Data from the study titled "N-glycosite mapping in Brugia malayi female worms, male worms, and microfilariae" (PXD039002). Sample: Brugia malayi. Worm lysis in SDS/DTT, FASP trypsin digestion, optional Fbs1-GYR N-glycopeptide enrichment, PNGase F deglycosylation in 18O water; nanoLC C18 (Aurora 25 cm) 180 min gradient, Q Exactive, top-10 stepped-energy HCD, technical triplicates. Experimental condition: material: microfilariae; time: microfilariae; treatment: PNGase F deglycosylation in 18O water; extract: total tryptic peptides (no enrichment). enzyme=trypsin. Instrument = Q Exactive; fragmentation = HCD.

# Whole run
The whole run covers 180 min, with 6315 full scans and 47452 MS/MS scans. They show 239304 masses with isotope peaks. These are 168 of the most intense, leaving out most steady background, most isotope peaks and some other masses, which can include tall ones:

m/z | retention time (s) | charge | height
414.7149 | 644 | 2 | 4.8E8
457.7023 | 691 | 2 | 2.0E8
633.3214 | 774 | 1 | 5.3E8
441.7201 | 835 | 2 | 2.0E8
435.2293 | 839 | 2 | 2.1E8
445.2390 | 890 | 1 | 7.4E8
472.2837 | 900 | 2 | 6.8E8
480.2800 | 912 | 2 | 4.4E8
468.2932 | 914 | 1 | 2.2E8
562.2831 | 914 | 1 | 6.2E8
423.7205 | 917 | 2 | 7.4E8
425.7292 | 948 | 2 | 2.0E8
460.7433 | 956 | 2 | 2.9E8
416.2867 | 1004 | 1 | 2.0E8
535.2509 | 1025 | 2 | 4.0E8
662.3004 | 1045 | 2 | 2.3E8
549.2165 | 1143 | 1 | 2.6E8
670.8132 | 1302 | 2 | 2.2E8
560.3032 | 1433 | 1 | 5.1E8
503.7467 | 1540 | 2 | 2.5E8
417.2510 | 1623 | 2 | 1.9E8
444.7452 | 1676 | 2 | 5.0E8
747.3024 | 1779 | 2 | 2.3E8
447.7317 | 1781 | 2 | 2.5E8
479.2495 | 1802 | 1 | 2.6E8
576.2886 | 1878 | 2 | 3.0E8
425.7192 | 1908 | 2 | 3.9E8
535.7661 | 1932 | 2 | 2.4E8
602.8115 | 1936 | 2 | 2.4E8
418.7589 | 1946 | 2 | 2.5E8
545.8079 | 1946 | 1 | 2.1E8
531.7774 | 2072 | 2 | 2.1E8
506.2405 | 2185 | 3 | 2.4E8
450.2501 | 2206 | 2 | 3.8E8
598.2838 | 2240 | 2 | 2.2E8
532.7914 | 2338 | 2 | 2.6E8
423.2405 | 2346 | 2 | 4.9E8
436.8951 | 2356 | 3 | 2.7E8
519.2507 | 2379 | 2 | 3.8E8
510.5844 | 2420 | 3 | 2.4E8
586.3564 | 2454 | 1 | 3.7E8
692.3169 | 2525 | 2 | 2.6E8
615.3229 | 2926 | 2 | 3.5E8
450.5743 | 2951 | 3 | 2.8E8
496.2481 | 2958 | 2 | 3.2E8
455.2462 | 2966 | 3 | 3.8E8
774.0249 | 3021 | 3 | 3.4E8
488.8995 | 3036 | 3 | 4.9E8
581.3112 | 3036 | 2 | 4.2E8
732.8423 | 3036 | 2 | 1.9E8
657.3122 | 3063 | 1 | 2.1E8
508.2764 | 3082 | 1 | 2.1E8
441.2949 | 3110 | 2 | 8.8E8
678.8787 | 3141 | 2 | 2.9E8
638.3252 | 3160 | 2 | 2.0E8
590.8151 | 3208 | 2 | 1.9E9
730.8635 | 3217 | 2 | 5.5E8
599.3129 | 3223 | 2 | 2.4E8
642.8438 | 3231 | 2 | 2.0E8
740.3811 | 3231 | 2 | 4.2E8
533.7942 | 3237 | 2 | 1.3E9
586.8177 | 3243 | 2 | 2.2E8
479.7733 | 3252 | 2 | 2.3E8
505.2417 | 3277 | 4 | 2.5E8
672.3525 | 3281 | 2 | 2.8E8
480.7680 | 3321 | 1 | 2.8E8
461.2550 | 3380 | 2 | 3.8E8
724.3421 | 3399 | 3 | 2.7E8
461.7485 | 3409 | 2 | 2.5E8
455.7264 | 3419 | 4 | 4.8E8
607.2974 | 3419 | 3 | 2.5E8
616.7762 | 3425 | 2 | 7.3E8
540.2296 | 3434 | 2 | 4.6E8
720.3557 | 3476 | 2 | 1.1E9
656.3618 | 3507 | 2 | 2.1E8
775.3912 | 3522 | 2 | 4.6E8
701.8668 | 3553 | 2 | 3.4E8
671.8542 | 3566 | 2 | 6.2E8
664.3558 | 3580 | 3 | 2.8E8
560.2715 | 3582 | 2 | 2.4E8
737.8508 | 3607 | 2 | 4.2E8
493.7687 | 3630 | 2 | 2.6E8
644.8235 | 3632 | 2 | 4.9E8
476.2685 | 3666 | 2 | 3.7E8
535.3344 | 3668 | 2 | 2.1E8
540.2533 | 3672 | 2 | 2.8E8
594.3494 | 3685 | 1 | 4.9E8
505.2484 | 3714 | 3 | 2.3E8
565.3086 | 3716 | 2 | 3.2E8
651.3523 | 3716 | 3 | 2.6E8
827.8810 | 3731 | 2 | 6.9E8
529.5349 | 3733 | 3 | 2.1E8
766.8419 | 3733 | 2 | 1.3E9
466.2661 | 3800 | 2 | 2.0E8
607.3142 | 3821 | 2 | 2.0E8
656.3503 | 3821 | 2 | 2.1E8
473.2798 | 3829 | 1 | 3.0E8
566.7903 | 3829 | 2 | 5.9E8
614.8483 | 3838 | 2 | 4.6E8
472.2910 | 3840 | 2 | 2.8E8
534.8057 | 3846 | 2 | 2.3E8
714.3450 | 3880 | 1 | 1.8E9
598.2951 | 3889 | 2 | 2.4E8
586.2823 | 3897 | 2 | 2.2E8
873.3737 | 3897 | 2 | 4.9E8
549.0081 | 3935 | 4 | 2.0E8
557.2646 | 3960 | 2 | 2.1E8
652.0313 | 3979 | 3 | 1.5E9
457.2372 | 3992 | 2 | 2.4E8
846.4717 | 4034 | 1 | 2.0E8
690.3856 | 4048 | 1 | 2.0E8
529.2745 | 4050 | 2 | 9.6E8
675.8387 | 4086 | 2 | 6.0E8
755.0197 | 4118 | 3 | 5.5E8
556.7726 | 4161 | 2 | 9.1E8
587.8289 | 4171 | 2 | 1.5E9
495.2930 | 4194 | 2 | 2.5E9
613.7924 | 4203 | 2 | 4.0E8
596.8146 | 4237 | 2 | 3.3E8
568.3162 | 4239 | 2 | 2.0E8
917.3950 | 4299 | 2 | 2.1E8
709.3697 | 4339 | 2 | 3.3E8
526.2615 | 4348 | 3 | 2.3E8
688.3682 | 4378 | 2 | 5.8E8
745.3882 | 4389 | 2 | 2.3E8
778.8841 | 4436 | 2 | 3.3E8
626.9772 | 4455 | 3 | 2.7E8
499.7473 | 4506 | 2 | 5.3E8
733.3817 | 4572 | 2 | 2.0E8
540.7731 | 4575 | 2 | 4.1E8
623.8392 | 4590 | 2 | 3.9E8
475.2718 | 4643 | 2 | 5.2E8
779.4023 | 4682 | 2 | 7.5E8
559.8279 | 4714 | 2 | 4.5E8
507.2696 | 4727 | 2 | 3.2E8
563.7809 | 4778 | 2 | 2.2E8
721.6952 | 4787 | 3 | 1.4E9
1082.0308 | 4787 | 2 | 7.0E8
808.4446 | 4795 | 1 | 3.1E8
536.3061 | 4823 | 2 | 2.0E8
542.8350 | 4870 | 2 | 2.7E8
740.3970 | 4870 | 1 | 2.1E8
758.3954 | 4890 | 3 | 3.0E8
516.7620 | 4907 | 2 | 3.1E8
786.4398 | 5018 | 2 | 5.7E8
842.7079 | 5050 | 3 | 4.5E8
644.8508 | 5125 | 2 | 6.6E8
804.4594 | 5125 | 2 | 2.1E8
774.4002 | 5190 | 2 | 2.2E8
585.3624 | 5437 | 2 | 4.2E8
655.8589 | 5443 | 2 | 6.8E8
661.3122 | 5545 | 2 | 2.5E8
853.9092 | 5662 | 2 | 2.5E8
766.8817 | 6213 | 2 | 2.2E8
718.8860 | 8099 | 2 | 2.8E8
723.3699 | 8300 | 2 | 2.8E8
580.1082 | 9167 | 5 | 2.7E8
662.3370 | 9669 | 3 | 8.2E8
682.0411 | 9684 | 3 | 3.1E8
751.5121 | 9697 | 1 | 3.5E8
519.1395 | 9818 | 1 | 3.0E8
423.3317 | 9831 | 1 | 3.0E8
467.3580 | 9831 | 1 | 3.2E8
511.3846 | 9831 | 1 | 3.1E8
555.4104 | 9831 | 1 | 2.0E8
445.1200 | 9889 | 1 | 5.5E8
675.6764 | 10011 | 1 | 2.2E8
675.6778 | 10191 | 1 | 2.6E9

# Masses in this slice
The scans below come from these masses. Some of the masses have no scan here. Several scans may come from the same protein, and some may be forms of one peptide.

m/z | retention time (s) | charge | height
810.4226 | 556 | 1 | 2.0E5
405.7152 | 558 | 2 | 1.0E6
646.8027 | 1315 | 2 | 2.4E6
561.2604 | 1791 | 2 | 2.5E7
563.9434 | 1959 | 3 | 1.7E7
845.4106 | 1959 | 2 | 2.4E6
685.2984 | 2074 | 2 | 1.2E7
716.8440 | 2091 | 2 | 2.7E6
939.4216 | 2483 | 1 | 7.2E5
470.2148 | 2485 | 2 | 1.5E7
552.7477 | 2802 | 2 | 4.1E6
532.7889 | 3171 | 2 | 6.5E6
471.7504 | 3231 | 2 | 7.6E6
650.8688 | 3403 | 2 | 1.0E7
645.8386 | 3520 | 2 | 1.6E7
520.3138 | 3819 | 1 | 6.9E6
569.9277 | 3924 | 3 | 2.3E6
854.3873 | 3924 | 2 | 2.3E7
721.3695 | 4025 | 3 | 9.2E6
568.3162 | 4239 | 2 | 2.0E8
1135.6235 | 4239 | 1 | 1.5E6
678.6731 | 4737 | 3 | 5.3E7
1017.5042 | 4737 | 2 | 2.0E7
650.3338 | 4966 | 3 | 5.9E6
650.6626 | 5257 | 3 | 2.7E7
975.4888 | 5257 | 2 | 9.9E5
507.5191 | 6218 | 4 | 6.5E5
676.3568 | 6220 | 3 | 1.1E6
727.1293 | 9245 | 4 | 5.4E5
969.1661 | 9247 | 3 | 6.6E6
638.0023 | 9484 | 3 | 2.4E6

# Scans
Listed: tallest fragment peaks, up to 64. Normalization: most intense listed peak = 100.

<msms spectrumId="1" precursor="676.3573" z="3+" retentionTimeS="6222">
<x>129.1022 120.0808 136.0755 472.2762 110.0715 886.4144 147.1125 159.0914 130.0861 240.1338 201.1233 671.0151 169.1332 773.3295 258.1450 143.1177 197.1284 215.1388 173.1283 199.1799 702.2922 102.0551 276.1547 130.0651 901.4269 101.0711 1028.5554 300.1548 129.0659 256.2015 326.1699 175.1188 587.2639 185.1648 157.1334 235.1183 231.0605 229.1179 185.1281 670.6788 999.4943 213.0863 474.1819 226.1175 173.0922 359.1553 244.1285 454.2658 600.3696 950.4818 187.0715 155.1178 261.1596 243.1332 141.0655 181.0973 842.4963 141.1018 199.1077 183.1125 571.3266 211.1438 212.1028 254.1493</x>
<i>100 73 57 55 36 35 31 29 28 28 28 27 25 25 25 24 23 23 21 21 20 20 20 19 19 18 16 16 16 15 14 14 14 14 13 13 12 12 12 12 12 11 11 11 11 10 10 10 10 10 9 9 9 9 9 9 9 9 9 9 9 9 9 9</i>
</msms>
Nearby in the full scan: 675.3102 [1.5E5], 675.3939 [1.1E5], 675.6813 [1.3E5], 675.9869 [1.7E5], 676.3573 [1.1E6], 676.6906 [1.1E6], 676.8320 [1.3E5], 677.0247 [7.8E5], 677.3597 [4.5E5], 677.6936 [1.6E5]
Fragment annotation: 102.0551: imm(E), 129.1022: y1-H2O, 130.0861: y1-NH3, 147.1125: y1, 226.1175: b2-H2O, 244.1285: b2, 258.1450: y2-H2O, 276.1547: y2, 300.1548: int LDA, 326.1699: int PVE, 359.1553: b3, 454.2658: y4-H2O, 472.2762: y4, 474.1819: b4, 571.3266: y10^2+, 587.2639: b5, 600.3696: y5, 670.6788: parent-NH3^3+, 671.0151: parent-NH3^3+ isotope, 702.2922: b6, 773.3295: b7, 842.4963: y7, 886.4144: b8, 999.4943: b9, 1028.5554: y9
First choice: KDDDLDALLADLEKPVEK
Assignment confidence: 0.99
Other possibilities: none
From: Eukaryotic translation initiation factor 5B (Bma-iffb-1, A0A4E9FEI2)

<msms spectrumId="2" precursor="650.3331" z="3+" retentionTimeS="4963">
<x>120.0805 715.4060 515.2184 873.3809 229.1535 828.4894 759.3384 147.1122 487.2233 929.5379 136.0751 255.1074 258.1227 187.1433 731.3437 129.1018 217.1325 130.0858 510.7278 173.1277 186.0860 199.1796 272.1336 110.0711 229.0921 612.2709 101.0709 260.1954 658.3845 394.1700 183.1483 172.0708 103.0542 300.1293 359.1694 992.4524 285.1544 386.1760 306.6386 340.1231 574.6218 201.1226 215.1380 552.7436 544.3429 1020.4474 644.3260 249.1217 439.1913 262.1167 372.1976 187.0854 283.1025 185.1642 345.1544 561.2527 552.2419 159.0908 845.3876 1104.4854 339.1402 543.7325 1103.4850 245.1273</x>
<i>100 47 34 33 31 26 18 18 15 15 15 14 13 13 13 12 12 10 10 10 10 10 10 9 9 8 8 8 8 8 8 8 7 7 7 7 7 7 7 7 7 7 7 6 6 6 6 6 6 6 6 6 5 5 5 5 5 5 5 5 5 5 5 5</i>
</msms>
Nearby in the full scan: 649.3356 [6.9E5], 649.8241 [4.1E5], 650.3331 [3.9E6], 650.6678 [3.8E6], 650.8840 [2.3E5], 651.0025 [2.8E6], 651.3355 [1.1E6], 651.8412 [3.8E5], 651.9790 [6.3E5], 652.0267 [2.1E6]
Fragment annotation: 101.0709: imm(Q), 120.0805: imm(F), 129.1018: y1-H2O, 130.0858: y1-NH3, 147.1122: y1, 172.0708: int GN, 186.0860: int GQ, 187.1433: int TL-CO, 215.1380: int TL, 217.1325: int PF-CO, 229.0921: int GNG, 245.1273: int PF, 249.1217: int FT, 255.1074: b2-NH3, 260.1954: y2, 262.1167: int FN, 272.1336: b2, 285.1544: int LGN, 300.1293: int NGQ, 306.6386: b5^2+, 359.1694: int PFN, 386.1760: b3, 487.2233: a4, 510.7278: b8^2+, 515.2184: b4, 544.3429: y5, 552.2419: b9-H2O^2+, 552.7436: b9-NH3^2+, 561.2527: b9^2+, 612.2709: b5, 644.3260: parent-H2O^3+, 658.3845: y6, 715.4060: y7, 731.3437: a6, 759.3384: b6, 828.4894: y8, 845.3876: a7, 873.3809: b7, 929.5379: y9, 992.4524: a8, 1020.4474: b8, 1103.4850: b9-H2O, 1104.4854: b9-H2O isotope
First choice: DRNEPFNFTLGNGQVIK
Assignment confidence: 0.99
Other possibilities: none
From: peptidylprolyl isomerase (Bma-fkb-6, A0A1U7F428)

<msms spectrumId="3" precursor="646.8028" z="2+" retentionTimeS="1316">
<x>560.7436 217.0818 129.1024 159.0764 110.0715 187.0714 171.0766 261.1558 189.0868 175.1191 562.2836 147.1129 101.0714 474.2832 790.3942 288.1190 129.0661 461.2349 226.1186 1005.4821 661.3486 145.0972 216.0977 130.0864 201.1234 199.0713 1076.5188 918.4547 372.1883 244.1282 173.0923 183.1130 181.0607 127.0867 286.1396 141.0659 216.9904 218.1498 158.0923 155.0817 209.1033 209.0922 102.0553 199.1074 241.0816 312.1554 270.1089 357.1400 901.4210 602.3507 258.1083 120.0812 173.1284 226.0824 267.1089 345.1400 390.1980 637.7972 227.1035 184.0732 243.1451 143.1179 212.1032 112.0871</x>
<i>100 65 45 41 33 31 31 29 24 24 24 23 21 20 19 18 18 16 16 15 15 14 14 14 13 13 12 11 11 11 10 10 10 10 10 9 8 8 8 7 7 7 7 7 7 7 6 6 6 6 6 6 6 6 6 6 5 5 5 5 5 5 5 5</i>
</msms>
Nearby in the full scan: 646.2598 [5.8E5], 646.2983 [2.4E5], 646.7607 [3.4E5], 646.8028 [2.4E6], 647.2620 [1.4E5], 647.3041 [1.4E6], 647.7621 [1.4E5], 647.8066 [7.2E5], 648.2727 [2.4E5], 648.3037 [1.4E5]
Fragment annotation: 101.0714: imm(Q), 102.0553: imm(E), 129.1024: y1-H2O, 130.0864: y1-NH3, 147.1129: y1, 189.0868: a2, 199.0713: b2-H2O, 217.0818: b2, 243.1451: y2-H2O, 244.1282: y2-NH3, 261.1558: y2, 270.1089: b3-H2O, 288.1190: b3, 345.1400: int SQE, 357.1400: b4-H2O, 372.1883: y3-H2O, 390.1980: y3, 461.2349: y4, 562.2836: y5, 637.7972: parent-H2O^2+, 661.3486: y6, 790.3942: y7, 901.4210: y8-NH3, 918.4547: y8, 1005.4821: y9, 1076.5188: y10
First choice: TDASQEVTAENK
Assignment confidence: 0.99
Other possibilities: none
From: Bm4472 (bma-dhs-5, A0A0I9R300)

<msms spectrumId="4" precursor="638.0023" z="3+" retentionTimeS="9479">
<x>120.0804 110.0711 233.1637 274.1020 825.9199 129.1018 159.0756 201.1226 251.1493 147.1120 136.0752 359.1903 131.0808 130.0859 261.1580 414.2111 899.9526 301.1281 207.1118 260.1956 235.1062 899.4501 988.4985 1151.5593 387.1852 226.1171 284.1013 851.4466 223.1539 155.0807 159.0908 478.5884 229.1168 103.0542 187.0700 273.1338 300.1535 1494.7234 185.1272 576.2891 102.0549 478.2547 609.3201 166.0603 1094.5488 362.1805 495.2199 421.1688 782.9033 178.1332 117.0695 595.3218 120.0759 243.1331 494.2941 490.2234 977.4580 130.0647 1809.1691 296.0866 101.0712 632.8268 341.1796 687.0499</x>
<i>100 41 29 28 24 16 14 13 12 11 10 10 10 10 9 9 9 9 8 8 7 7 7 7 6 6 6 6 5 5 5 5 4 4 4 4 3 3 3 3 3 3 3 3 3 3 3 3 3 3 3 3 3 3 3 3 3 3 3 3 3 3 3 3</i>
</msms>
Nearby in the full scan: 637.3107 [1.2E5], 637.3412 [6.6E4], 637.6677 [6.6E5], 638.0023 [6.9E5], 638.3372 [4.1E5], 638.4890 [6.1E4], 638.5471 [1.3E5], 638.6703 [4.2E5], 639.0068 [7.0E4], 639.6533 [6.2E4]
Fragment annotation: 102.0549: imm(E), 110.0711: imm(H), 120.0804: imm(F), 129.1018: y1-H2O, 130.0859: y1-NH3, 131.0808: int SA-CO, 136.0752: imm(Y), 147.1120: y1, 159.0756: int SA, 187.0700: int AD, 201.1226: int DI-CO, 207.1118: int FS-CO, 223.1539: int HL-CO, 229.1168: int DI, 233.1637: a2, 235.1062: int FS, 243.1331: int LE, 251.1493: int HL, 260.1956: y2, 261.1580: b2, 273.1338: int YH-CO, 274.1020: int SAD, 300.1535: int ADI, 301.1281: int YH, 387.1852: int SADI, 414.2111: int IYH, 421.1688: int FSAD, 494.2941: y4, 495.2199: int HLED, 576.2891: y9^2+, 609.3201: y5, 632.8268: y10^2+, 825.9199: y14^2+, 851.4466: y7, 899.4501: y15^2+, 899.9526: y15^2+ isotope, 988.4985: y8, 1151.5593: y9
First choice: IFSADIIYHLEDSFLK isolated at M+1
Assignment confidence: 0.99
Other possibilities: none
From: Eukaryotic translation initiation factor 5B (Bma-iffb-1, A0A4E9FEI2)

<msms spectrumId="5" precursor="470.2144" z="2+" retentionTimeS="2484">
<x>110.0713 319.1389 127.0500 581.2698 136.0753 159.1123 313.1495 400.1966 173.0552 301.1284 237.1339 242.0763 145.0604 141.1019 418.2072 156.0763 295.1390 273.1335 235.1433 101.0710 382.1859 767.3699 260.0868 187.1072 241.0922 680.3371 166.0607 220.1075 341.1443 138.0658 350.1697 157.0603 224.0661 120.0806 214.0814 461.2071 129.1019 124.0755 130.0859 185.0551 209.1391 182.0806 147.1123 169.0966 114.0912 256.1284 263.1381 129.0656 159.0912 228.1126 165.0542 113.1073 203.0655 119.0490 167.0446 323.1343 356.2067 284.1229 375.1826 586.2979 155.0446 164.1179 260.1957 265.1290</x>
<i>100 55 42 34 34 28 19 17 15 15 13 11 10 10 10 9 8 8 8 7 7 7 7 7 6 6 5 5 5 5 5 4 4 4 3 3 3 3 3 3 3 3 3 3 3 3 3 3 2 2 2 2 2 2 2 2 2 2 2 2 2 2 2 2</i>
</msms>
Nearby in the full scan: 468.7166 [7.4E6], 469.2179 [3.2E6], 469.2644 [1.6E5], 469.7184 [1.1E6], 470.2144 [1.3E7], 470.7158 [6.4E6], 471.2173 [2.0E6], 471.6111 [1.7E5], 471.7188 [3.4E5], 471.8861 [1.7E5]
Fragment annotation: 110.0713: imm(H), 136.0753: imm(Y), 145.0604: a2, 155.0446: b2-H2O, 159.1123: int SV-CO, 169.0966: int SV-H2O, 173.0552: b2, 182.0806: y1, 185.0551: int DS-H2O, 187.1072: int SV, 203.0655: int DS, 209.1391: int VH-CO, 235.1433: int VY-CO, 237.1339: int VH, 242.0763: b3-H2O, 260.0868: b3, 263.1381: int VY, 301.1284: y2-H2O, 319.1389: y2, 341.1443: b4-H2O, 350.1697: int SVY, 375.1826: y6-H2O^2+, 400.1966: y3-H2O, 418.2072: y3, 461.2071: parent-H2O^2+, 581.2698: y4, 680.3371: y5, 767.3699: y6
First choice: GDSVYVHY
Assignment confidence: 0.99
Other possibilities: none
From: peptidylprolyl isomerase (Bma-fkb-6, A0A1U7F428)

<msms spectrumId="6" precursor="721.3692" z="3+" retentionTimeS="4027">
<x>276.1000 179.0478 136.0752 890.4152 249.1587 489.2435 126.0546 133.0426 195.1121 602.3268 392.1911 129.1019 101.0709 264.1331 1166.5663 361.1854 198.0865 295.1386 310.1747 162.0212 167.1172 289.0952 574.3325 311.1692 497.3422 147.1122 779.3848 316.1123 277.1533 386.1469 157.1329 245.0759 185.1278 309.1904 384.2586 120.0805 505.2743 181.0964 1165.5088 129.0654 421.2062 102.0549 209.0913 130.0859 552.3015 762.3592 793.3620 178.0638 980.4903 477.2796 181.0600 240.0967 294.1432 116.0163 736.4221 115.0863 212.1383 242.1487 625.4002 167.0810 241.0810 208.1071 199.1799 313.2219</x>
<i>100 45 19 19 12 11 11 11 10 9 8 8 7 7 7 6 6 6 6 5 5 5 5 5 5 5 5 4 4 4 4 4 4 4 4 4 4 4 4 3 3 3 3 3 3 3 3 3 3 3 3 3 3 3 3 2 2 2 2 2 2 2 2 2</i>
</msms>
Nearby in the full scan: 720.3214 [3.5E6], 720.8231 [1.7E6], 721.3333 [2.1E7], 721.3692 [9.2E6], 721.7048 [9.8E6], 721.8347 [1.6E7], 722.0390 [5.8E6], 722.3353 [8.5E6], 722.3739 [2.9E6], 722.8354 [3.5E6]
Fragment annotation: 101.0709: imm(Q), 102.0549: imm(E), 129.1019: y1-H2O, 130.0859: y1-NH3, 136.0752: imm(Y), 147.1122: y1, 310.1747: y2, 313.2219: b3, 384.2586: b4, 421.2062: y3-H2O, 497.3422: b5, 552.3015: y4, 625.4002: b6, 736.4221: y6, 980.4903: y8
First choice: KALALQEQNDADEAIIEYK
Assignment confidence: 0.90
Other possibilities: none
From: peptidylprolyl isomerase (Bma-fkb-6, A0A1U7F428)

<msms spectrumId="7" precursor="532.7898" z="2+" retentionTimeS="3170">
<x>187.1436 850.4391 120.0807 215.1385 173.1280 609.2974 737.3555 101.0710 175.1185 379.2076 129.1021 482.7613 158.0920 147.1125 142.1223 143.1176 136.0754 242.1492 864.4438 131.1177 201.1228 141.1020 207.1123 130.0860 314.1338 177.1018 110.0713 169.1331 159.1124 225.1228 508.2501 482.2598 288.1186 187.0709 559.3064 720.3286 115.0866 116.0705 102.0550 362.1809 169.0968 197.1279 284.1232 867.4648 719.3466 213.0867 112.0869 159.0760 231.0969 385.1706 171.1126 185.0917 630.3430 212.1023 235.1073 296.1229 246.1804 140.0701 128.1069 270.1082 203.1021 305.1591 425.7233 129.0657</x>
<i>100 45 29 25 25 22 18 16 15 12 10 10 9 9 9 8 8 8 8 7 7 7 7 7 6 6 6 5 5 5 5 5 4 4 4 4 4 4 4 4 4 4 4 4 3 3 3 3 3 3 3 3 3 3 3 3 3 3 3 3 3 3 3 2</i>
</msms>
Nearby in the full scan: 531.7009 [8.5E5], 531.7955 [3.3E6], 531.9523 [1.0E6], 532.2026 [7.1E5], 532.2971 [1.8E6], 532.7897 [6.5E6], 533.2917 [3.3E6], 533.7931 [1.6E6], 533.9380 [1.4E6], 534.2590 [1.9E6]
Fragment annotation: 101.0710: imm(Q), 102.0550: imm(E), 112.0869: imm(R-NH3), 120.0807: imm(F), 158.0920: y1-NH3, 159.0760: int EG-CO, 175.1185: y1, 187.0709: int EG, 187.1436: a2, 197.1279: b2-H2O, 203.1021: int TE-CO, 213.0867: int TE-H2O, 215.1385: b2, 231.0969: int TE, 242.1492: int LQ, 270.1082: int TEG-H2O, 288.1186: int TEG, 362.1809: y3-NH3, 379.2076: y3, 425.7233: y7^2+, 508.2501: y4, 609.2974: y5, 719.3466: y6-H2O, 720.3286: y6-NH3, 737.3555: y6, 850.4391: y7
First choice: TILQTEGFR
Assignment confidence: 0.99
Other possibilities: none
From: Citrate transport protein (Bm13760, A0A0I9N888)

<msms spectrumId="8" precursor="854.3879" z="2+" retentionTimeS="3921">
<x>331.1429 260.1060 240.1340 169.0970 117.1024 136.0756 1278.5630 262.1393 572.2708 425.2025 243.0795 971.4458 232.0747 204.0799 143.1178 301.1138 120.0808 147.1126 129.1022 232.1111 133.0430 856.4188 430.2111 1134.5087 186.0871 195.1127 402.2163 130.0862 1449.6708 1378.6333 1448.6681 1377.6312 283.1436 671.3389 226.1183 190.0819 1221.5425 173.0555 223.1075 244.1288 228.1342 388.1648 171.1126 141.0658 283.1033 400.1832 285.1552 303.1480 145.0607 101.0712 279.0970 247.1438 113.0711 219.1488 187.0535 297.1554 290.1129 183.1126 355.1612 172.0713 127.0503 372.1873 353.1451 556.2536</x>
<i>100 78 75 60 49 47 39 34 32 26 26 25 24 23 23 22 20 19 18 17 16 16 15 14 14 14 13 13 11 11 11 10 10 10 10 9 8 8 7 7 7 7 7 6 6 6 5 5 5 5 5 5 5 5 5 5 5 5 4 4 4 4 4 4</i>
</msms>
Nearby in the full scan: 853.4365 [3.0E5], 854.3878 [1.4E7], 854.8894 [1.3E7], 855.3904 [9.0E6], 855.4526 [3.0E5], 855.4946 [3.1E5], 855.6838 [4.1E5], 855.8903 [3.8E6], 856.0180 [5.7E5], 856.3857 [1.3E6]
Fragment annotation: 101.0712: imm(Q), 120.0808: imm(F), 127.0503: int GS-H2O, 129.1022: y1-H2O, 130.0862: y1-NH3, 133.0430: imm(C(cam)), 136.0756: imm(Y), 143.1178: int AV-CO, 145.0607: int GS, 147.1126: y1, 171.1126: int AV, 173.0555: int N[Deamidated]G, 186.0871: int GQ, 204.0799: int C[Carbamidomethyl]A-CO, 219.1488: int VF-CO, 228.1342: int QV, 232.0747: int C[Carbamidomethyl]A, 232.1111: a2, 244.1288: y2-H2O, 247.1438: int VF, 260.1060: b2, 262.1393: y2, 279.0970: int YN[Deamidated], 285.1552: int GQV, 301.1138: int N[Deamidated]GQ, 303.1480: a3, 331.1429: b3, 388.1648: int C[Carbamidomethyl]AVG, 400.1832: int N[Deamidated]GQV, 402.2163: a4, 425.2025: y3, 430.2111: b4, 556.2536: b6-H2O, 572.2708: y4, 671.3389: y5, 856.4188: y7, 971.4458: y8, 1134.5087: y9, 1221.5425: y10, 1278.5630: y11, 1377.6312: y12, 1378.6333: y12 isotope, 1448.6681: y13, 1449.6708: y13 isotope
First choice: VC[Carbamidomethyl]AVGSYN[Deamidated]GQVFYDK
Assignment confidence: 0.99
Other possibilities: none
From: peptidylprolyl isomerase (Bma-fkb-6, A0A1U7F428)

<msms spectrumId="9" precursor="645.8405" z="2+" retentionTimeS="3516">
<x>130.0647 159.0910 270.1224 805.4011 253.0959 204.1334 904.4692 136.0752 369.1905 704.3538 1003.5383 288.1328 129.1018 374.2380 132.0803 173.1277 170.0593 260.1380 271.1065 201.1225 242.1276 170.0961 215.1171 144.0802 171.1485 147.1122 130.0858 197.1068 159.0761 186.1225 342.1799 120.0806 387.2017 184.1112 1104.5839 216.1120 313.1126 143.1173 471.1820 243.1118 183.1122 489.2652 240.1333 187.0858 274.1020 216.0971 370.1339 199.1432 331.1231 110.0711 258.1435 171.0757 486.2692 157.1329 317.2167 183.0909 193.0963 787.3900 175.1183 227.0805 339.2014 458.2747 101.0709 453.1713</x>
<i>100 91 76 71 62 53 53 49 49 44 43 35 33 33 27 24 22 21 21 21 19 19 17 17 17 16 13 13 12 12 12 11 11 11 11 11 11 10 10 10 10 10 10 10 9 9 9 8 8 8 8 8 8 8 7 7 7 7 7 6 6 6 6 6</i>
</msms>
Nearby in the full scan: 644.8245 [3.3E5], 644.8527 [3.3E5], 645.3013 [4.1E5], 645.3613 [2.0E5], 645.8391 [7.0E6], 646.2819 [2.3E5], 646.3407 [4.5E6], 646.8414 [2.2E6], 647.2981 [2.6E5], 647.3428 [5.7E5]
Fragment annotation: 129.1018: y1-H2O, 130.0858: y1-NH3, 147.1122: y1, 159.0761: int TG, 159.0910: imm(W), 171.1485: int VV-CO, 173.1277: int TV-CO, 183.1122: int TV-H2O, 186.1225: y2-H2O, 199.1432: int VV, 201.1225: int TV, 204.1334: y2, 216.0971: int TGG, 240.1333: int VTG-H2O, 258.1435: int VTG, 260.1380: a2, 270.1224: b2-H2O, 274.1020: int GTD, 288.1328: b2, 317.2167: y3, 331.1231: int GGTD, 369.1905: b3-H2O, 374.2380: y4, 387.2017: b3, 458.2747: a4, 486.2692: b4, 489.2652: y5, 704.3538: y8, 787.3900: y9-H2O, 805.4011: y9, 904.4692: y10, 1003.5383: y11, 1104.5839: y12
First choice: WTVVTGGTDGIGK
Assignment confidence: 0.99
Other possibilities: none
From: Bm4472 (bma-dhs-5, A0A0I9R300)

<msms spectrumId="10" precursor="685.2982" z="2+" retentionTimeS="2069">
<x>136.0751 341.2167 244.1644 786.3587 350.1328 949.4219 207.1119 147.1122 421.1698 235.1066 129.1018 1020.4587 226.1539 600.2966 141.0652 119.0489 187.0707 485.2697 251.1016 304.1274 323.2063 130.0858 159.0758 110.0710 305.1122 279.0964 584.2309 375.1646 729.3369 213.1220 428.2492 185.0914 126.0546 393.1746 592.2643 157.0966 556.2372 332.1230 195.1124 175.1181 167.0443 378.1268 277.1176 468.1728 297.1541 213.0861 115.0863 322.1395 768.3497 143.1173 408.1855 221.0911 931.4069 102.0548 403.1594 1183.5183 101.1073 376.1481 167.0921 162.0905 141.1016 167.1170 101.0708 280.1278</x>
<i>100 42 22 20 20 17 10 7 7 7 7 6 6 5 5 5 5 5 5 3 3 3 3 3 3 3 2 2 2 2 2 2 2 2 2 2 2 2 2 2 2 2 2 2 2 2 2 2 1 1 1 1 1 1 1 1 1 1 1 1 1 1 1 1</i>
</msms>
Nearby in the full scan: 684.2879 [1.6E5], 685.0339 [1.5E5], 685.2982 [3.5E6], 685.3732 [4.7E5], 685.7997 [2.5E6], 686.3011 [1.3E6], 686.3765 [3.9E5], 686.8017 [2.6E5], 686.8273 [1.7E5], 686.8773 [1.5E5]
Fragment annotation: 101.1073: imm(K), 102.0548: imm(E), 129.1018: y1-H2O, 130.0858: y1-NH3, 136.0751: imm(Y), 147.1122: y1, 157.0966: int SP-CO, 159.0758: a2, 167.1170: int PP-CO, 185.0914: int SP, 187.0707: b2, 195.1124: int PP, 207.1119: int YA-CO, 221.0911: int YG, 226.1539: y2-H2O, 235.1066: int YA, 244.1644: y2, 251.1016: int DY-CO, 279.0964: int DY, 322.1395: a3, 323.2063: y3-H2O, 332.1230: b3-H2O, 341.2167: y3, 350.1328: b3, 393.1746: a4, 403.1594: b4-H2O, 421.1698: b4, 428.2492: y4, 485.2697: y5, 556.2372: a5, 584.2309: b5, 592.2643: y11^2+, 600.2966: y6, 729.3369: y7, 768.3497: y8-H2O, 786.3587: y8, 931.4069: y9-H2O, 949.4219: y9, 1020.4587: y10, 1183.5183: y11
First choice: ADYAYGEN[Deamidated]GSPPK
Assignment confidence: 0.99
Other possibilities: none
From: peptidylprolyl isomerase (Bma-fkb-6, A0A1U7F428)

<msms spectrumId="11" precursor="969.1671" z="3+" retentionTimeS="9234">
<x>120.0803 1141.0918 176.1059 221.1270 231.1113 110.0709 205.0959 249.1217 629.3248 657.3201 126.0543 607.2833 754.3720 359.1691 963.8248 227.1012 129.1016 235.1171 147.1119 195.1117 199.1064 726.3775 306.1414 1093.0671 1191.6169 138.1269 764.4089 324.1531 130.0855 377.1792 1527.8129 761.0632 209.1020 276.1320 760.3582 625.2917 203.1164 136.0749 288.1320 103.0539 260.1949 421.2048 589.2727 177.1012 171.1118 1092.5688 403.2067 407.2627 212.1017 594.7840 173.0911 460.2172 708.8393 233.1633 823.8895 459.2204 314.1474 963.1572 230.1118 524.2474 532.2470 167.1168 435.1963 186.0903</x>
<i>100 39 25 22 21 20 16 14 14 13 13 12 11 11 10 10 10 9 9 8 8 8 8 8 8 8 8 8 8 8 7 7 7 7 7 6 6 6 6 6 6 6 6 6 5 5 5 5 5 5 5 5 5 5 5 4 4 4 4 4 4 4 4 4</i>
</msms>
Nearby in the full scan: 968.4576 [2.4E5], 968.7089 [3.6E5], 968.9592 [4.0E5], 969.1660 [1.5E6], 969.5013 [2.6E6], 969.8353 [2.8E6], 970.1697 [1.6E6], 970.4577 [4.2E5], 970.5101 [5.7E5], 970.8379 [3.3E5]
Fragment annotation: 110.0709: imm(H), 120.0803: imm(F), 129.1016: y1-H2O, 130.0855: y1-NH3, 136.0749: imm(Y), 147.1119: y1, 167.1168: int PP-CO, 171.1118: int GL, 173.0911: int AT, 177.1012: int FG-CO, 195.1117: int PP, 199.1064: int TP, 205.0959: int FG, 209.1020: int HA, 212.1017: int GAT-H2O, 221.1270: a2, 227.1012: int PE, 230.1118: int GAT, 231.1113: b2-H2O, 235.1171: int PH, 249.1217: b2, 260.1949: y2, 276.1320: int FGA, 288.1320: int TFG-H2O, 306.1414: int TFG, 324.1531: int PPE, 377.1792: int TFGA, 403.2067: int PPHA, 407.2627: y3, 421.2048: int PPPE, 435.1963: b4-H2O, 524.2474: b5, 532.2470: int PPHAE, 607.2833: b6-H2O, 625.2917: b6, 657.3201: int PPEYGL, 764.4089: y13^2+, 963.1572: parent-H2O^3+, 1092.5688: y19^2+, 1093.0671: y19^2+ isotope, 1141.0918: y20^2+, 1191.6169: y21^2+, 1527.8129: y13
First choice: FTFGATPPPEYGLPPHAEIDFTLFLK
Assignment confidence: 0.90
Other possibilities: none
From: peptidylprolyl isomerase (Bma-fkb-6, A0A1U7F428)

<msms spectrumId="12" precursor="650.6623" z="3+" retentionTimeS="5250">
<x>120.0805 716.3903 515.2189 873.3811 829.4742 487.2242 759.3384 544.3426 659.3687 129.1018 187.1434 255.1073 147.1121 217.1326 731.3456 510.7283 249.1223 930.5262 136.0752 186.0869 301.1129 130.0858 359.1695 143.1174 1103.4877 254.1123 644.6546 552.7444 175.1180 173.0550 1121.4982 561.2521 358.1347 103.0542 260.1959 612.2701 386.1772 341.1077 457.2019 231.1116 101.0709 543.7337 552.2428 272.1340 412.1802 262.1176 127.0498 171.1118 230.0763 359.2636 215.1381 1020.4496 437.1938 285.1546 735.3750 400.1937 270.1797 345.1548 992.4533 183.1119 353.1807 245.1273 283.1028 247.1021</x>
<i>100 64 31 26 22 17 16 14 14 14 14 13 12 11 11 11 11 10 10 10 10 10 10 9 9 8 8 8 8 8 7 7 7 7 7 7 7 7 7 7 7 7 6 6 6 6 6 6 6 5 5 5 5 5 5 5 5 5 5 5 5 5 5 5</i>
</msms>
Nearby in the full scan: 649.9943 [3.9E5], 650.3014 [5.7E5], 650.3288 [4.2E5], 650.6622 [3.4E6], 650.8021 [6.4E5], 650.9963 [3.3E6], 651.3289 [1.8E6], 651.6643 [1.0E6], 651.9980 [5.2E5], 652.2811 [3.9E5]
Relative to scan 2, the neutral mass is about 0.99 Da heavier. The peaks in common include scan 2's b6, b7, b8, b8^2+, b9^2+, y1, y2 and y5. Shifted by that mass: scan 2's y6 to 659.3687, y7 to 716.3903, y8 to 829.4742, y9 to 930.5262.
Fragment annotation: 101.0709: imm(Q), 120.0805: imm(F), 129.1018: y1-H2O, 130.0858: y1-NH3, 143.1174: int LG-CO, 147.1121: y1, 171.1118: int LG, 173.0550: int GN[Deamidated], 186.0869: int GQ, 187.1434: int TL-CO, 215.1381: int TL, 217.1326: int PF-CO, 230.0763: int GN[Deamidated]G, 231.1116: int FT-H2O, 245.1273: int PF, 249.1223: int FT, 255.1073: b2-NH3, 260.1959: y2, 262.1176: int FN, 272.1340: b2, 285.1546: int GQV, 301.1129: int N[Deamidated]GQ, 358.1347: int GN[Deamidated]GQ, 359.1695: int PFN, 359.2636: y3, 386.1772: b3, 400.1937: int RNE, 437.1938: b7^2+, 487.2242: a4, 510.7283: b8^2+, 515.2189: b4, 544.3426: y5, 552.2428: b9-H2O^2+, 552.7444: b9-H2O^2+ isotope, 561.2521: b9^2+, 612.2701: b5, 644.6546: parent-H2O^3+, 659.3687: y6, 716.3903: y7, 731.3456: a6, 759.3384: b6, 829.4742: y8, 873.3811: b7, 930.5262: y9, 992.4533: a8, 1020.4496: b8, 1103.4877: b9-H2O, 1121.4982: b9
First choice: DRNEPFNFTLGN[Deamidated]GQVIK
Assignment confidence: 0.99
Other possibilities: none
From: peptidylprolyl isomerase (Bma-fkb-6, A0A1U7F428)

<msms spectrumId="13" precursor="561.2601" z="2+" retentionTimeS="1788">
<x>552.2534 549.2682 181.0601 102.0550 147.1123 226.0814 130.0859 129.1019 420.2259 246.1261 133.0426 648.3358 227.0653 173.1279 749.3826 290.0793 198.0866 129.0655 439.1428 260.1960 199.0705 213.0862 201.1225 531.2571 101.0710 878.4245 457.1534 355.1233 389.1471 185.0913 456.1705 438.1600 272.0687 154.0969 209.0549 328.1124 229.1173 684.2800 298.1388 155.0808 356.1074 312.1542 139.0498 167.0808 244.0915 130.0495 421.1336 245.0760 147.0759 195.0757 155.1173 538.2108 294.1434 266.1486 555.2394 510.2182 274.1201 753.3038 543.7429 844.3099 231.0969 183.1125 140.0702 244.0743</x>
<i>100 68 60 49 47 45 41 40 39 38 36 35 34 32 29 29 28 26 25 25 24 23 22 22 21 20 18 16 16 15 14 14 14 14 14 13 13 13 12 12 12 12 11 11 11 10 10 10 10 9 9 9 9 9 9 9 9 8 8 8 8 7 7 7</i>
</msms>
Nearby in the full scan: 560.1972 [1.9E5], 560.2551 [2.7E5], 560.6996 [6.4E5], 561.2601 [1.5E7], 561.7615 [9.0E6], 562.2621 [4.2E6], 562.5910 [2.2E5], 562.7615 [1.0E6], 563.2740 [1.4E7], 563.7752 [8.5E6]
Fragment annotation: 101.0710: a1, 102.0550: imm(E), 129.1019: y1-H2O, 130.0859: y1-NH3, 133.0426: imm(C(cam)), 147.1123: y1, 173.1279: int TV-CO, 183.1125: int TV-H2O, 201.1225: int TV, 213.0862: int ET-H2O, 226.0814: b2-H2O, 227.0653: b2-NH3, 229.1173: int VE, 231.0969: int ET, 244.0915: b2, 245.0760: int DE, 246.1261: int C[Carbamidomethyl]I-CO, 260.1960: y2, 272.0687: int EC[Carbamidomethyl]-H2O, 274.1201: int C[Carbamidomethyl]I, 290.0793: int EC[Carbamidomethyl], 355.1233: b3-H2O, 356.1074: b3-NH3, 389.1471: int VEC[Carbamidomethyl], 420.2259: y3, 456.1705: b4-H2O, 457.1534: b4-NH3, 531.2571: y4-H2O, 549.2682: y4, 552.2534: parent-H2O^2+, 555.2394: b5-H2O, 648.3358: y5, 684.2800: b6-H2O, 749.3826: y6, 844.3099: b7-H2O, 878.4245: y7
First choice: QDETVEC[Carbamidomethyl]IK
Assignment confidence: 0.99
Other possibilities: none
From: peptidylprolyl isomerase (Bma-fkb-6, A0A1U7F428)

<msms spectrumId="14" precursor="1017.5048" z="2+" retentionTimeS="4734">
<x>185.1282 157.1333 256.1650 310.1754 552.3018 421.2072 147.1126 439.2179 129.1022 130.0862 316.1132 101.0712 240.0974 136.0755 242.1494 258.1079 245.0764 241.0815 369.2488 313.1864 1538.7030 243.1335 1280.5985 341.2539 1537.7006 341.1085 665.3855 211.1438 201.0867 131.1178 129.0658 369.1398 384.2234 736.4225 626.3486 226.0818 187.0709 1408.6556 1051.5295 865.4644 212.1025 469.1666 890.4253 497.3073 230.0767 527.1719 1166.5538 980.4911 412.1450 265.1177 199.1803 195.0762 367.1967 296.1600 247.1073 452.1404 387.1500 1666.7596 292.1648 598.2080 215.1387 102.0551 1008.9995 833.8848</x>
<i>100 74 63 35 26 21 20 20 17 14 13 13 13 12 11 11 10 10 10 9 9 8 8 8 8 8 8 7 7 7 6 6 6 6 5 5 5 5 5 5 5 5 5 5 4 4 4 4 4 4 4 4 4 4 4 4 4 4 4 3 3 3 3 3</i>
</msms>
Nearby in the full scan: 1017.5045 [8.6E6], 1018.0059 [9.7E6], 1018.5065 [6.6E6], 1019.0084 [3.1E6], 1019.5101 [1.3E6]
Against scan 6, the neutral mass is about 128.09 Da lighter. The peaks in common include that scan's y1, y2, y4, y6 and y8. Moved by the same mass: scan 6's b3 to 185.1282 (b2 here), b4 to 256.1650 (b3 here), b5 to 369.2488 (b4 here), b6 to 497.3073 (b5 here).
Fragment annotation: 101.0712: imm(Q), 102.0551: imm(E), 129.1022: y1-H2O, 130.0862: y1-NH3, 136.0755: imm(Y), 147.1126: y1, 157.1333: a2, 185.1282: b2, 187.0709: int DA, 201.0867: int EA, 215.1387: int IE-CO, 230.0767: int ND, 240.0974: int QE-H2O, 242.1494: int LQ, 243.1335: int IE, 245.0764: int DE, 256.1650: b3, 258.1079: int QE, 292.1648: y2-H2O, 310.1754: y2, 313.1864: int ALQ, 316.1132: int ADE, 341.2539: a4, 369.2488: b4, 387.1500: int ADEA, 421.2072: y3-H2O, 439.2179: y3, 497.3073: b5, 552.3018: y4, 626.3486: b6, 665.3855: y5, 736.4225: y6, 865.4644: y7, 980.4911: y8, 1051.5295: y9, 1166.5538: y10, 1280.5985: y11, 1408.6556: y12, 1537.7006: y13, 1538.7030: y13 isotope
First choice: ALALQEQNDADEAIIEYK
Assignment confidence: 0.99
Other possibilities: none
From: peptidylprolyl isomerase (Bma-fkb-6, A0A1U7F428)

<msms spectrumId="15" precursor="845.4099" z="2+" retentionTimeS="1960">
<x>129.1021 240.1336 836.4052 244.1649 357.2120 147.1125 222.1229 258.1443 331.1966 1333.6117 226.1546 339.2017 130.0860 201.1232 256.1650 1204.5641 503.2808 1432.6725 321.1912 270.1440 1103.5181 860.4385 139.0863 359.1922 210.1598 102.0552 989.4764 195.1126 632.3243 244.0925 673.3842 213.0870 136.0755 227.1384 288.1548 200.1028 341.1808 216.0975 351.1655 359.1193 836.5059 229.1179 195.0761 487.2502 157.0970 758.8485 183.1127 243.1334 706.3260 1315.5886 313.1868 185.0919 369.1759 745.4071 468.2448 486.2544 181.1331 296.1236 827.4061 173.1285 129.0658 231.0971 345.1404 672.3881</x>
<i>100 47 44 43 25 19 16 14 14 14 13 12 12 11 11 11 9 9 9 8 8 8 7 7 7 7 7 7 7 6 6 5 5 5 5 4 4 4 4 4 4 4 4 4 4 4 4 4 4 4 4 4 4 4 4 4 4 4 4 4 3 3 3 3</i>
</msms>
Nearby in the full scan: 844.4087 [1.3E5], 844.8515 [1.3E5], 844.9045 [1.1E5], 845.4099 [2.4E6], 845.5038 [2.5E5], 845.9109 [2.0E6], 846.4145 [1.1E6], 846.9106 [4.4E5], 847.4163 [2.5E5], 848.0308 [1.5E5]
Fragment annotation: 102.0552: a1, 129.1021: y1-H2O, 130.0860: y1-NH3, 147.1125: y1, 157.0970: int SP-CO, 185.0919: int SP, 201.1232: int VE-CO, 213.0870: int ET-H2O, 216.0975: int TN, 226.1546: y2-H2O, 227.1384: y2-NH3, 229.1179: int VE, 231.0971: int ET, 240.1336: b2-H2O, 243.1334: int LE, 244.0925: int NE, 244.1649: y2, 258.1443: b2, 313.1868: y3-H2O, 331.1966: y3, 339.2017: b3-H2O, 345.1404: int ETN, 357.2120: b3, 359.1193: int NED, 468.2448: b4-H2O, 486.2544: b4, 503.2808: y5, 632.3243: y6, 745.4071: y7, 836.4052: parent-H2O^2+, 860.4385: y8, 989.4764: y9, 1103.5181: y10, 1204.5641: y11, 1315.5886: y12-H2O, 1333.6117: y12, 1432.6725: y13
First choice: EKVETNEDLETASPK
Assignment confidence: 0.99
Other possibilities: none
From: peptidylprolyl isomerase (Bma-fkb-6, A0A1U7F428)

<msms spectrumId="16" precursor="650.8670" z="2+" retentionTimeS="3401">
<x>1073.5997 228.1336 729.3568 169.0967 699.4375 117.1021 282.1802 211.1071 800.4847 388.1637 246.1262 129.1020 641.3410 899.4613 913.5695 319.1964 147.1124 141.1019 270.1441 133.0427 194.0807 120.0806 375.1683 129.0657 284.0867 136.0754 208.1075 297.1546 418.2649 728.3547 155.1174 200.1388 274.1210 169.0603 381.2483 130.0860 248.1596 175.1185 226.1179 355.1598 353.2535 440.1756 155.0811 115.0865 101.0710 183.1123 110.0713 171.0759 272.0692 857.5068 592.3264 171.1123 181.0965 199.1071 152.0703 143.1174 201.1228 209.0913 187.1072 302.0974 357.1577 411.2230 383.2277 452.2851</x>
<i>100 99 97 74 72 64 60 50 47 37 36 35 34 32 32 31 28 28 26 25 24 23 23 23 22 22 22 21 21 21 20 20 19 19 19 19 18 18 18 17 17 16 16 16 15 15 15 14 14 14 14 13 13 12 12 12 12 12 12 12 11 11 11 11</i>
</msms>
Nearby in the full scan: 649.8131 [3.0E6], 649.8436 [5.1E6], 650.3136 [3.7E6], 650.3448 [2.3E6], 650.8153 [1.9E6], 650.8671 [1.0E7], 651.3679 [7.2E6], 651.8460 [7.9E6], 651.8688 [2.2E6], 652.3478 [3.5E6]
Fragment annotation: 101.0710: imm(Q), 129.1020: y1-H2O, 130.0860: y1-NH3, 133.0427: imm(C(cam)), 147.1124: y1, 200.1388: a2, 211.1071: b2-NH3, 228.1336: b2, 248.1596: y2, 270.1441: int TPA, 282.1802: int PAL, 319.1964: y3, 357.1577: int C[Carbamidomethyl]LT-H2O, 375.1683: int C[Carbamidomethyl]LT, 381.2483: int PALV, 383.2277: int LTPA, 388.1637: b3, 418.2649: y4, 452.2851: int PALVA, 592.3264: y11-H2O^2+, 699.4375: y7, 800.4847: y8, 913.5695: y9, 1073.5997: y10
First choice: VQC[Carbamidomethyl]LTPALVATK
Assignment confidence: 0.99
Other possibilities: none
From: Bm4472 (bma-dhs-5, A0A0I9R300)

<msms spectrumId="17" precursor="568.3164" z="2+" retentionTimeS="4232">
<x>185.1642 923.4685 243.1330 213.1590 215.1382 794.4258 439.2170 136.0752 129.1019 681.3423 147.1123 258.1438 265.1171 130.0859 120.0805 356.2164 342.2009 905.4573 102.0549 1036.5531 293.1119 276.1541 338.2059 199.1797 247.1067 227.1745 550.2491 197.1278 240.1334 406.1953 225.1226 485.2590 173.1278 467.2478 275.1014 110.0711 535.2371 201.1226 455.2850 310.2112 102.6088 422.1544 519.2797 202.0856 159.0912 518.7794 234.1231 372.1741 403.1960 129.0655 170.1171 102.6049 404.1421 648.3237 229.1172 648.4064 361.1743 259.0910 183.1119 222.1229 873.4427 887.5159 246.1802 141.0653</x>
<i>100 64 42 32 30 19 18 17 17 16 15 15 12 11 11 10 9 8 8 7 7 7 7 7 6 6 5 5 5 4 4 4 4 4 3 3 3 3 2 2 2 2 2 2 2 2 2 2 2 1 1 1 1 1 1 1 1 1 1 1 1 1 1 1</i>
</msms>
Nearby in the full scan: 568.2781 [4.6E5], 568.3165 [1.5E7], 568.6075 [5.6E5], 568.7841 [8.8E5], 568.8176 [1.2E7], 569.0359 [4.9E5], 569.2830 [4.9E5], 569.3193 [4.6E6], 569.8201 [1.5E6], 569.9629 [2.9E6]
Fragment annotation: 102.0549: imm(E), 129.1019: y1-H2O, 130.0859: y1-NH3, 136.0752: imm(Y), 147.1123: y1, 185.1642: a2, 199.1797: int LL-CO, 213.1590: b2, 215.1382: int IE-CO, 225.1226: int IE-H2O, 227.1745: int LL, 243.1330: int IE, 258.1438: y2-H2O, 265.1171: int EY-CO, 275.1014: int EY-H2O, 276.1541: y2, 293.1119: int EY, 338.2059: int IEL-H2O, 342.2009: b3, 356.2164: int IEL, 404.1421: int EYE-H2O, 406.1953: int LEY, 422.1544: int EYE, 439.2170: y3, 455.2850: b4, 485.2590: int ELLE, 518.7794: y8^2+, 519.2797: int LLEY, 535.2371: int LEYE, 550.2491: y4-H2O, 681.3423: y5, 794.4258: y6, 905.4573: y7-H2O, 923.4685: y7, 1036.5531: y8
First choice: VIELLEYEK
Assignment confidence: 0.99
Other possibilities: none
From: peptidylprolyl isomerase (Bma-fkb-6, A0A1U7F428)

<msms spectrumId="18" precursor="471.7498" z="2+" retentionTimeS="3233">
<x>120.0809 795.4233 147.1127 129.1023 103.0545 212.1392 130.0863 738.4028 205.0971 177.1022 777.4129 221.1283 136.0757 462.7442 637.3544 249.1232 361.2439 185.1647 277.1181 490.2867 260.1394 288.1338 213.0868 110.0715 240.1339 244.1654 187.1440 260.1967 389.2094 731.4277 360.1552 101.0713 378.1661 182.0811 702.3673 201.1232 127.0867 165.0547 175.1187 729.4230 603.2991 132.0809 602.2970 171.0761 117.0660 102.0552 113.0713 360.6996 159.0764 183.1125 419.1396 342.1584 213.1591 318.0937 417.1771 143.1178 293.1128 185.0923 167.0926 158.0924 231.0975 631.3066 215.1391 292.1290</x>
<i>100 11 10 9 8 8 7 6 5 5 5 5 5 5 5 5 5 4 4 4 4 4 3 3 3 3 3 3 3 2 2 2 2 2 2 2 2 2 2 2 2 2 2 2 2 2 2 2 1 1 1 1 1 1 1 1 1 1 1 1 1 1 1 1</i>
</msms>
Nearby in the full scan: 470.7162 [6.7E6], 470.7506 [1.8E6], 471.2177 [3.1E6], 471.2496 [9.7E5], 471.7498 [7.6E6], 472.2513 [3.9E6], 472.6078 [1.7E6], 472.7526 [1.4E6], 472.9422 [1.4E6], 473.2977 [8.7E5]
Fragment annotation: 102.0552: imm(E), 120.0809: imm(F), 129.1023: y1-H2O, 130.0863: y1-NH3, 147.1127: y1, 159.0764: int GT, 177.1022: a2, 187.1440: int TL-CO, 205.0971: b2, 213.0868: int ET-H2O, 215.1391: int TL, 221.1283: int TF-CO, 231.0975: int ET, 249.1232: int TF, 260.1967: y2, 277.1181: int FE, 288.1338: b3-H2O, 360.1552: int TFE-H2O, 360.6996: y6-H2O^2+, 361.2439: y3, 378.1661: int TFE, 389.2094: y7-H2O^2+, 462.7442: parent-H2O^2+, 490.2867: y4, 637.3544: y5, 738.4028: y6, 777.4129: y7-H2O, 795.4233: y7
First choice: FGTFETLK
Assignment confidence: 0.99
Other possibilities: none
From: Citrate transport protein (Bm13760, A0A0I9N888)

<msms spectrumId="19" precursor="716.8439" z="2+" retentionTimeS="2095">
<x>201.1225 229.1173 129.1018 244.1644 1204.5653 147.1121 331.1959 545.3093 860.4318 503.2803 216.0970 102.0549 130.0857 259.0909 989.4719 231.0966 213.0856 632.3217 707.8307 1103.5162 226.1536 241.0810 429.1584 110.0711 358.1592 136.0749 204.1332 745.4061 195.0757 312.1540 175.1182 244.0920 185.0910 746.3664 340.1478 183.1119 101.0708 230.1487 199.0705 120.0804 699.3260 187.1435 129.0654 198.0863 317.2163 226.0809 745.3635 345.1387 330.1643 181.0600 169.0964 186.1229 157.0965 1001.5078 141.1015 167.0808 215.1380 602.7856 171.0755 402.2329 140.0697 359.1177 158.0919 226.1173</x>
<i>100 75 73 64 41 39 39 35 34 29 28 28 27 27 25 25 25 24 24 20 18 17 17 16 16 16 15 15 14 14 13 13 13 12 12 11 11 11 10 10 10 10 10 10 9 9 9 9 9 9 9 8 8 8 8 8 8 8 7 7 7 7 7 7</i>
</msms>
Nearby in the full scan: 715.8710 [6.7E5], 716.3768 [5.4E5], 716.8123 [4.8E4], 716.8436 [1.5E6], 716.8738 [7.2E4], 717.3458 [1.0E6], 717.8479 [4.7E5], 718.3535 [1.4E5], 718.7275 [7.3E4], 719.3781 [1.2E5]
Against scan 15, the neutral mass is about 257.13 Da lighter. Recurring here: scan 15's y3, y5, y6, y7, y8, y9, y10 and y11. Moved by the same mass: scan 15's b4 to 229.1173 (b2 here).
Fragment annotation: 102.0549: imm(E), 129.1018: y1-H2O, 130.0857: y1-NH3, 147.1121: y1, 157.0965: int SP-CO, 167.0808: int SP-H2O, 185.0910: int SP, 198.0863: int TN-H2O, 201.1225: a2, 213.0856: int ET-H2O, 216.0970: int TN, 226.0809: int NE-H2O, 226.1536: y2-H2O, 229.1173: b2, 231.0966: int ET, 244.0920: int NE, 244.1644: y2, 312.1540: b3-H2O, 330.1643: b3, 331.1959: y3, 340.1478: int EDL-H2O, 345.1387: int ETN, 358.1592: int EDL, 359.1177: int NED, 402.2329: y4, 503.2803: y5, 602.7856: y11^2+, 632.3217: y6, 707.8307: parent-H2O^2+, 745.4061: y7, 860.4318: y8, 989.4719: y9, 1103.5162: y10, 1204.5653: y11
First choice: VETNEDLETASPK
Assignment confidence: 0.99
Other possibilities: none
From: peptidylprolyl isomerase (Bma-fkb-6, A0A1U7F428)

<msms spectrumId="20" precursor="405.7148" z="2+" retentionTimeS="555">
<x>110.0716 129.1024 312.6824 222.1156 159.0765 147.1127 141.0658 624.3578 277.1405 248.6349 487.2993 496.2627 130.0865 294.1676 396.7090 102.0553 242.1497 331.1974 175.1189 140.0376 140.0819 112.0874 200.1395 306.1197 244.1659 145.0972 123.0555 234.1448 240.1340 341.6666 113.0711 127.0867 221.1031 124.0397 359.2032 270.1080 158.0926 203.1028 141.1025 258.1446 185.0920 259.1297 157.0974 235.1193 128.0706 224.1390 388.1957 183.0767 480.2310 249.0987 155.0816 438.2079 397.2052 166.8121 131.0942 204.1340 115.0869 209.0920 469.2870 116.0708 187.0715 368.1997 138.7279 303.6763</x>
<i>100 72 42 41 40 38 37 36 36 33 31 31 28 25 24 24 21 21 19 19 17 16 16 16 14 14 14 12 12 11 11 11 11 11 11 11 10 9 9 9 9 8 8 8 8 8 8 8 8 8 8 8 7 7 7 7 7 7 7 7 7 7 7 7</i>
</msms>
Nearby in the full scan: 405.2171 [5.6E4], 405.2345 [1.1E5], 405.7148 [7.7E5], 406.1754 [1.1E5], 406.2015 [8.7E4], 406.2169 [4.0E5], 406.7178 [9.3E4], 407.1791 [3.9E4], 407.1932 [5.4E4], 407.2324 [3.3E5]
Fragment annotation: 102.0553: imm(E), 110.0716: imm(H), 112.0874: imm(R-NH3), 129.1024: y1-H2O, 130.0865: y1-NH3, 147.1127: y1, 159.0765: a2, 187.0715: b2, 234.1448: y2, 303.6763: y5-H2O^2+, 306.1197: b3-H2O, 312.6824: y5^2+, 331.1974: y3, 368.1997: y6-H2O^2+, 396.7090: parent-H2O^2+, 397.2052: parent-NH3^2+, 469.2870: y4-H2O, 480.2310: b4, 487.2993: y4, 624.3578: y5
First choice: GEHRPSK
Assignment confidence: 0.85
Other possibilities: other (prob. 0.15)
From: peptidylprolyl isomerase (Bma-fkb-6, A0A1U7F428)

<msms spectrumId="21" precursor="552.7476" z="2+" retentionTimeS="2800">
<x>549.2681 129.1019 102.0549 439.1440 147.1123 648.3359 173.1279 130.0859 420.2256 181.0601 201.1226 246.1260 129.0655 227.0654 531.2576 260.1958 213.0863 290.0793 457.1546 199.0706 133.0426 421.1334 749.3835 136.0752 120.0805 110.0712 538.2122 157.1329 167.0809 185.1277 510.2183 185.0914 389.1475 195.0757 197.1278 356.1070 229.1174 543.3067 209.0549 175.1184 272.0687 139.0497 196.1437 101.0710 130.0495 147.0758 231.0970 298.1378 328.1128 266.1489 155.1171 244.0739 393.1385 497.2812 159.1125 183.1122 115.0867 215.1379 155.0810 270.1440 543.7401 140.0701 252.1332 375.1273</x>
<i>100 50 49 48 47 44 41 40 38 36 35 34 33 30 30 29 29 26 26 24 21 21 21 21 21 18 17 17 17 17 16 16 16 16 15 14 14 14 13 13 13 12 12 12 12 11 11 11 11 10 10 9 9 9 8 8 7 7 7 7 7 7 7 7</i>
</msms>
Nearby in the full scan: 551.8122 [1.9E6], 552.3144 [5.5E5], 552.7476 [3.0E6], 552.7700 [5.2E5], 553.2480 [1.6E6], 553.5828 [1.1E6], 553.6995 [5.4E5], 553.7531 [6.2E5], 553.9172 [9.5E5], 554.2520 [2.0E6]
Relative to scan 13, this peptide measures about 17.02 Da lighter. The peaks in common include scan 13's y1, y2, y3, y4, y5 and y6. Shifted by that mass: scan 13's b2 to 227.0654.
Fragment annotation: 101.0710: imm(Q), 102.0549: imm(E), 129.1019: y1-H2O, 130.0859: y1-NH3, 133.0426: imm(C(cam)), 147.1123: y1, 199.0706: a2, 209.0549: b2-H2O, 227.0654: b2, 260.1958: y2, 328.1128: a3, 356.1070: b3, 389.1475: int VEC[Carbamidomethyl], 420.2256: y3, 439.1440: b4-H2O, 457.1546: b4, 531.2576: y4-H2O, 538.2122: b5-H2O, 543.7401: parent-H2O^2+, 549.2681: y4, 648.3359: y5, 749.3835: y6
First choice: [Gln->pyro-Glu]-QDETVEC[Carbamidomethyl]IK
Assignment confidence: 0.99
Other possibilities: none
From: peptidylprolyl isomerase (Bma-fkb-6, A0A1U7F428)

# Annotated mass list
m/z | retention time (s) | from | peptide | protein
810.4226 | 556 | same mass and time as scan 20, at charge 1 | GEHRPSK | Bma-fkb-6
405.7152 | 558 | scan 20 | GEHRPSK | Bma-fkb-6
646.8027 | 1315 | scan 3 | TDASQEVTAENK | bma-dhs-5
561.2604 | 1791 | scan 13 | QDETVEC[Carbamidomethyl]IK | Bma-fkb-6
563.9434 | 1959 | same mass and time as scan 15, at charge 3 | EKVETNEDLETASPK | Bma-fkb-6
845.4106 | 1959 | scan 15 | EKVETNEDLETASPK | Bma-fkb-6
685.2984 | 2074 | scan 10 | ADYAYGEN[Deamidated]GSPPK | Bma-fkb-6
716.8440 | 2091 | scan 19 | VETNEDLETASPK | Bma-fkb-6
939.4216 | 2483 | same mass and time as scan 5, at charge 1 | GDSVYVHY | Bma-fkb-6
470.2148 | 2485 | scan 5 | GDSVYVHY | Bma-fkb-6
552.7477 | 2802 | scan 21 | [Gln->pyro-Glu]-QDETVEC[Carbamidomethyl]IK | Bma-fkb-6
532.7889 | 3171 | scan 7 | TILQTEGFR | Citrate transport protein (A0A0I9N888)
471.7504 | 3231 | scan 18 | FGTFETLK | Citrate transport protein (A0A0I9N888)
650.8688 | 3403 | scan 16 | VQC[Carbamidomethyl]LTPALVATK | bma-dhs-5
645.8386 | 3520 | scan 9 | WTVVTGGTDGIGK | bma-dhs-5
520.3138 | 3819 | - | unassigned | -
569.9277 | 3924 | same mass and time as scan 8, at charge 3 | VC[Carbamidomethyl]AVGSYN[Deamidated]GQVFYDK | Bma-fkb-6
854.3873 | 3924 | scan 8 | VC[Carbamidomethyl]AVGSYN[Deamidated]GQVFYDK | Bma-fkb-6
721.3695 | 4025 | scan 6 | KALALQEQNDADEAIIEYK | Bma-fkb-6
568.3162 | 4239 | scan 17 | VIELLEYEK | Bma-fkb-6
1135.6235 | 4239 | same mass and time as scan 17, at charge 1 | VIELLEYEK | Bma-fkb-6
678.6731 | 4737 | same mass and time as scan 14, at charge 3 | ALALQEQNDADEAIIEYK | Bma-fkb-6
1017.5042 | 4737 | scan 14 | ALALQEQNDADEAIIEYK | Bma-fkb-6
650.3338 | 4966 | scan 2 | DRNEPFNFTLGNGQVIK | Bma-fkb-6
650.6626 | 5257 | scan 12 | DRNEPFNFTLGN[Deamidated]GQVIK | Bma-fkb-6
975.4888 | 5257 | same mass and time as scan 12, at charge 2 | DRNEPFNFTLGN[Deamidated]GQVIK | Bma-fkb-6
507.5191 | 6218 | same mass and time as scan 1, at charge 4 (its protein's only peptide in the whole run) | KDDDLDALLADLEKPVEK | Bma-iffb-1 (rests on one peptide)
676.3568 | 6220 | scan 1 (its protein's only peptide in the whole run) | KDDDLDALLADLEKPVEK | Bma-iffb-1 (rests on one peptide)
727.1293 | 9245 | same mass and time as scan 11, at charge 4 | FTFGATPPPEYGLPPHAEIDFTLFLK | Bma-fkb-6
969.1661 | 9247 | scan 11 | FTFGATPPPEYGLPPHAEIDFTLFLK | Bma-fkb-6
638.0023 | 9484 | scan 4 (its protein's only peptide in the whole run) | IFSADIIYHLEDSFLK isolated at M+1 | Bma-iffb-1 (rests on one peptide)

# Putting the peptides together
- Scans 1 and 4: 2 peptides of Eukaryotic translation initiation factor 5B (Bma-iffb-1, A0A4E9FEI2). These scans cover residues 134-151 and 964-979 of its 1128 residues.
- Scans 2, 5, 6, 8, 10, 11, 12, 13, 14, 15, 17, 19, 20 and 21: 12 peptides of peptidylprolyl isomerase (Bma-fkb-6, A0A1U7F428). These scans cover residues 27-41, 56-72, 93-105, 156-170, 210-235, 281-289, 317-325, 344-362 and 407-421 of its 426 residues.
- Scans 3, 9 and 16: 3 peptides of Bm4472 (bma-dhs-5, A0A0I9R300). These scans cover residues 70-82, 240-251 and 320-331 of its 444 residues.
- Scans 7 and 18: 2 peptides of Citrate transport protein (Bm13760, A0A0I9N888). These scans cover residues 111-118 and 179-187 of its 319 residues.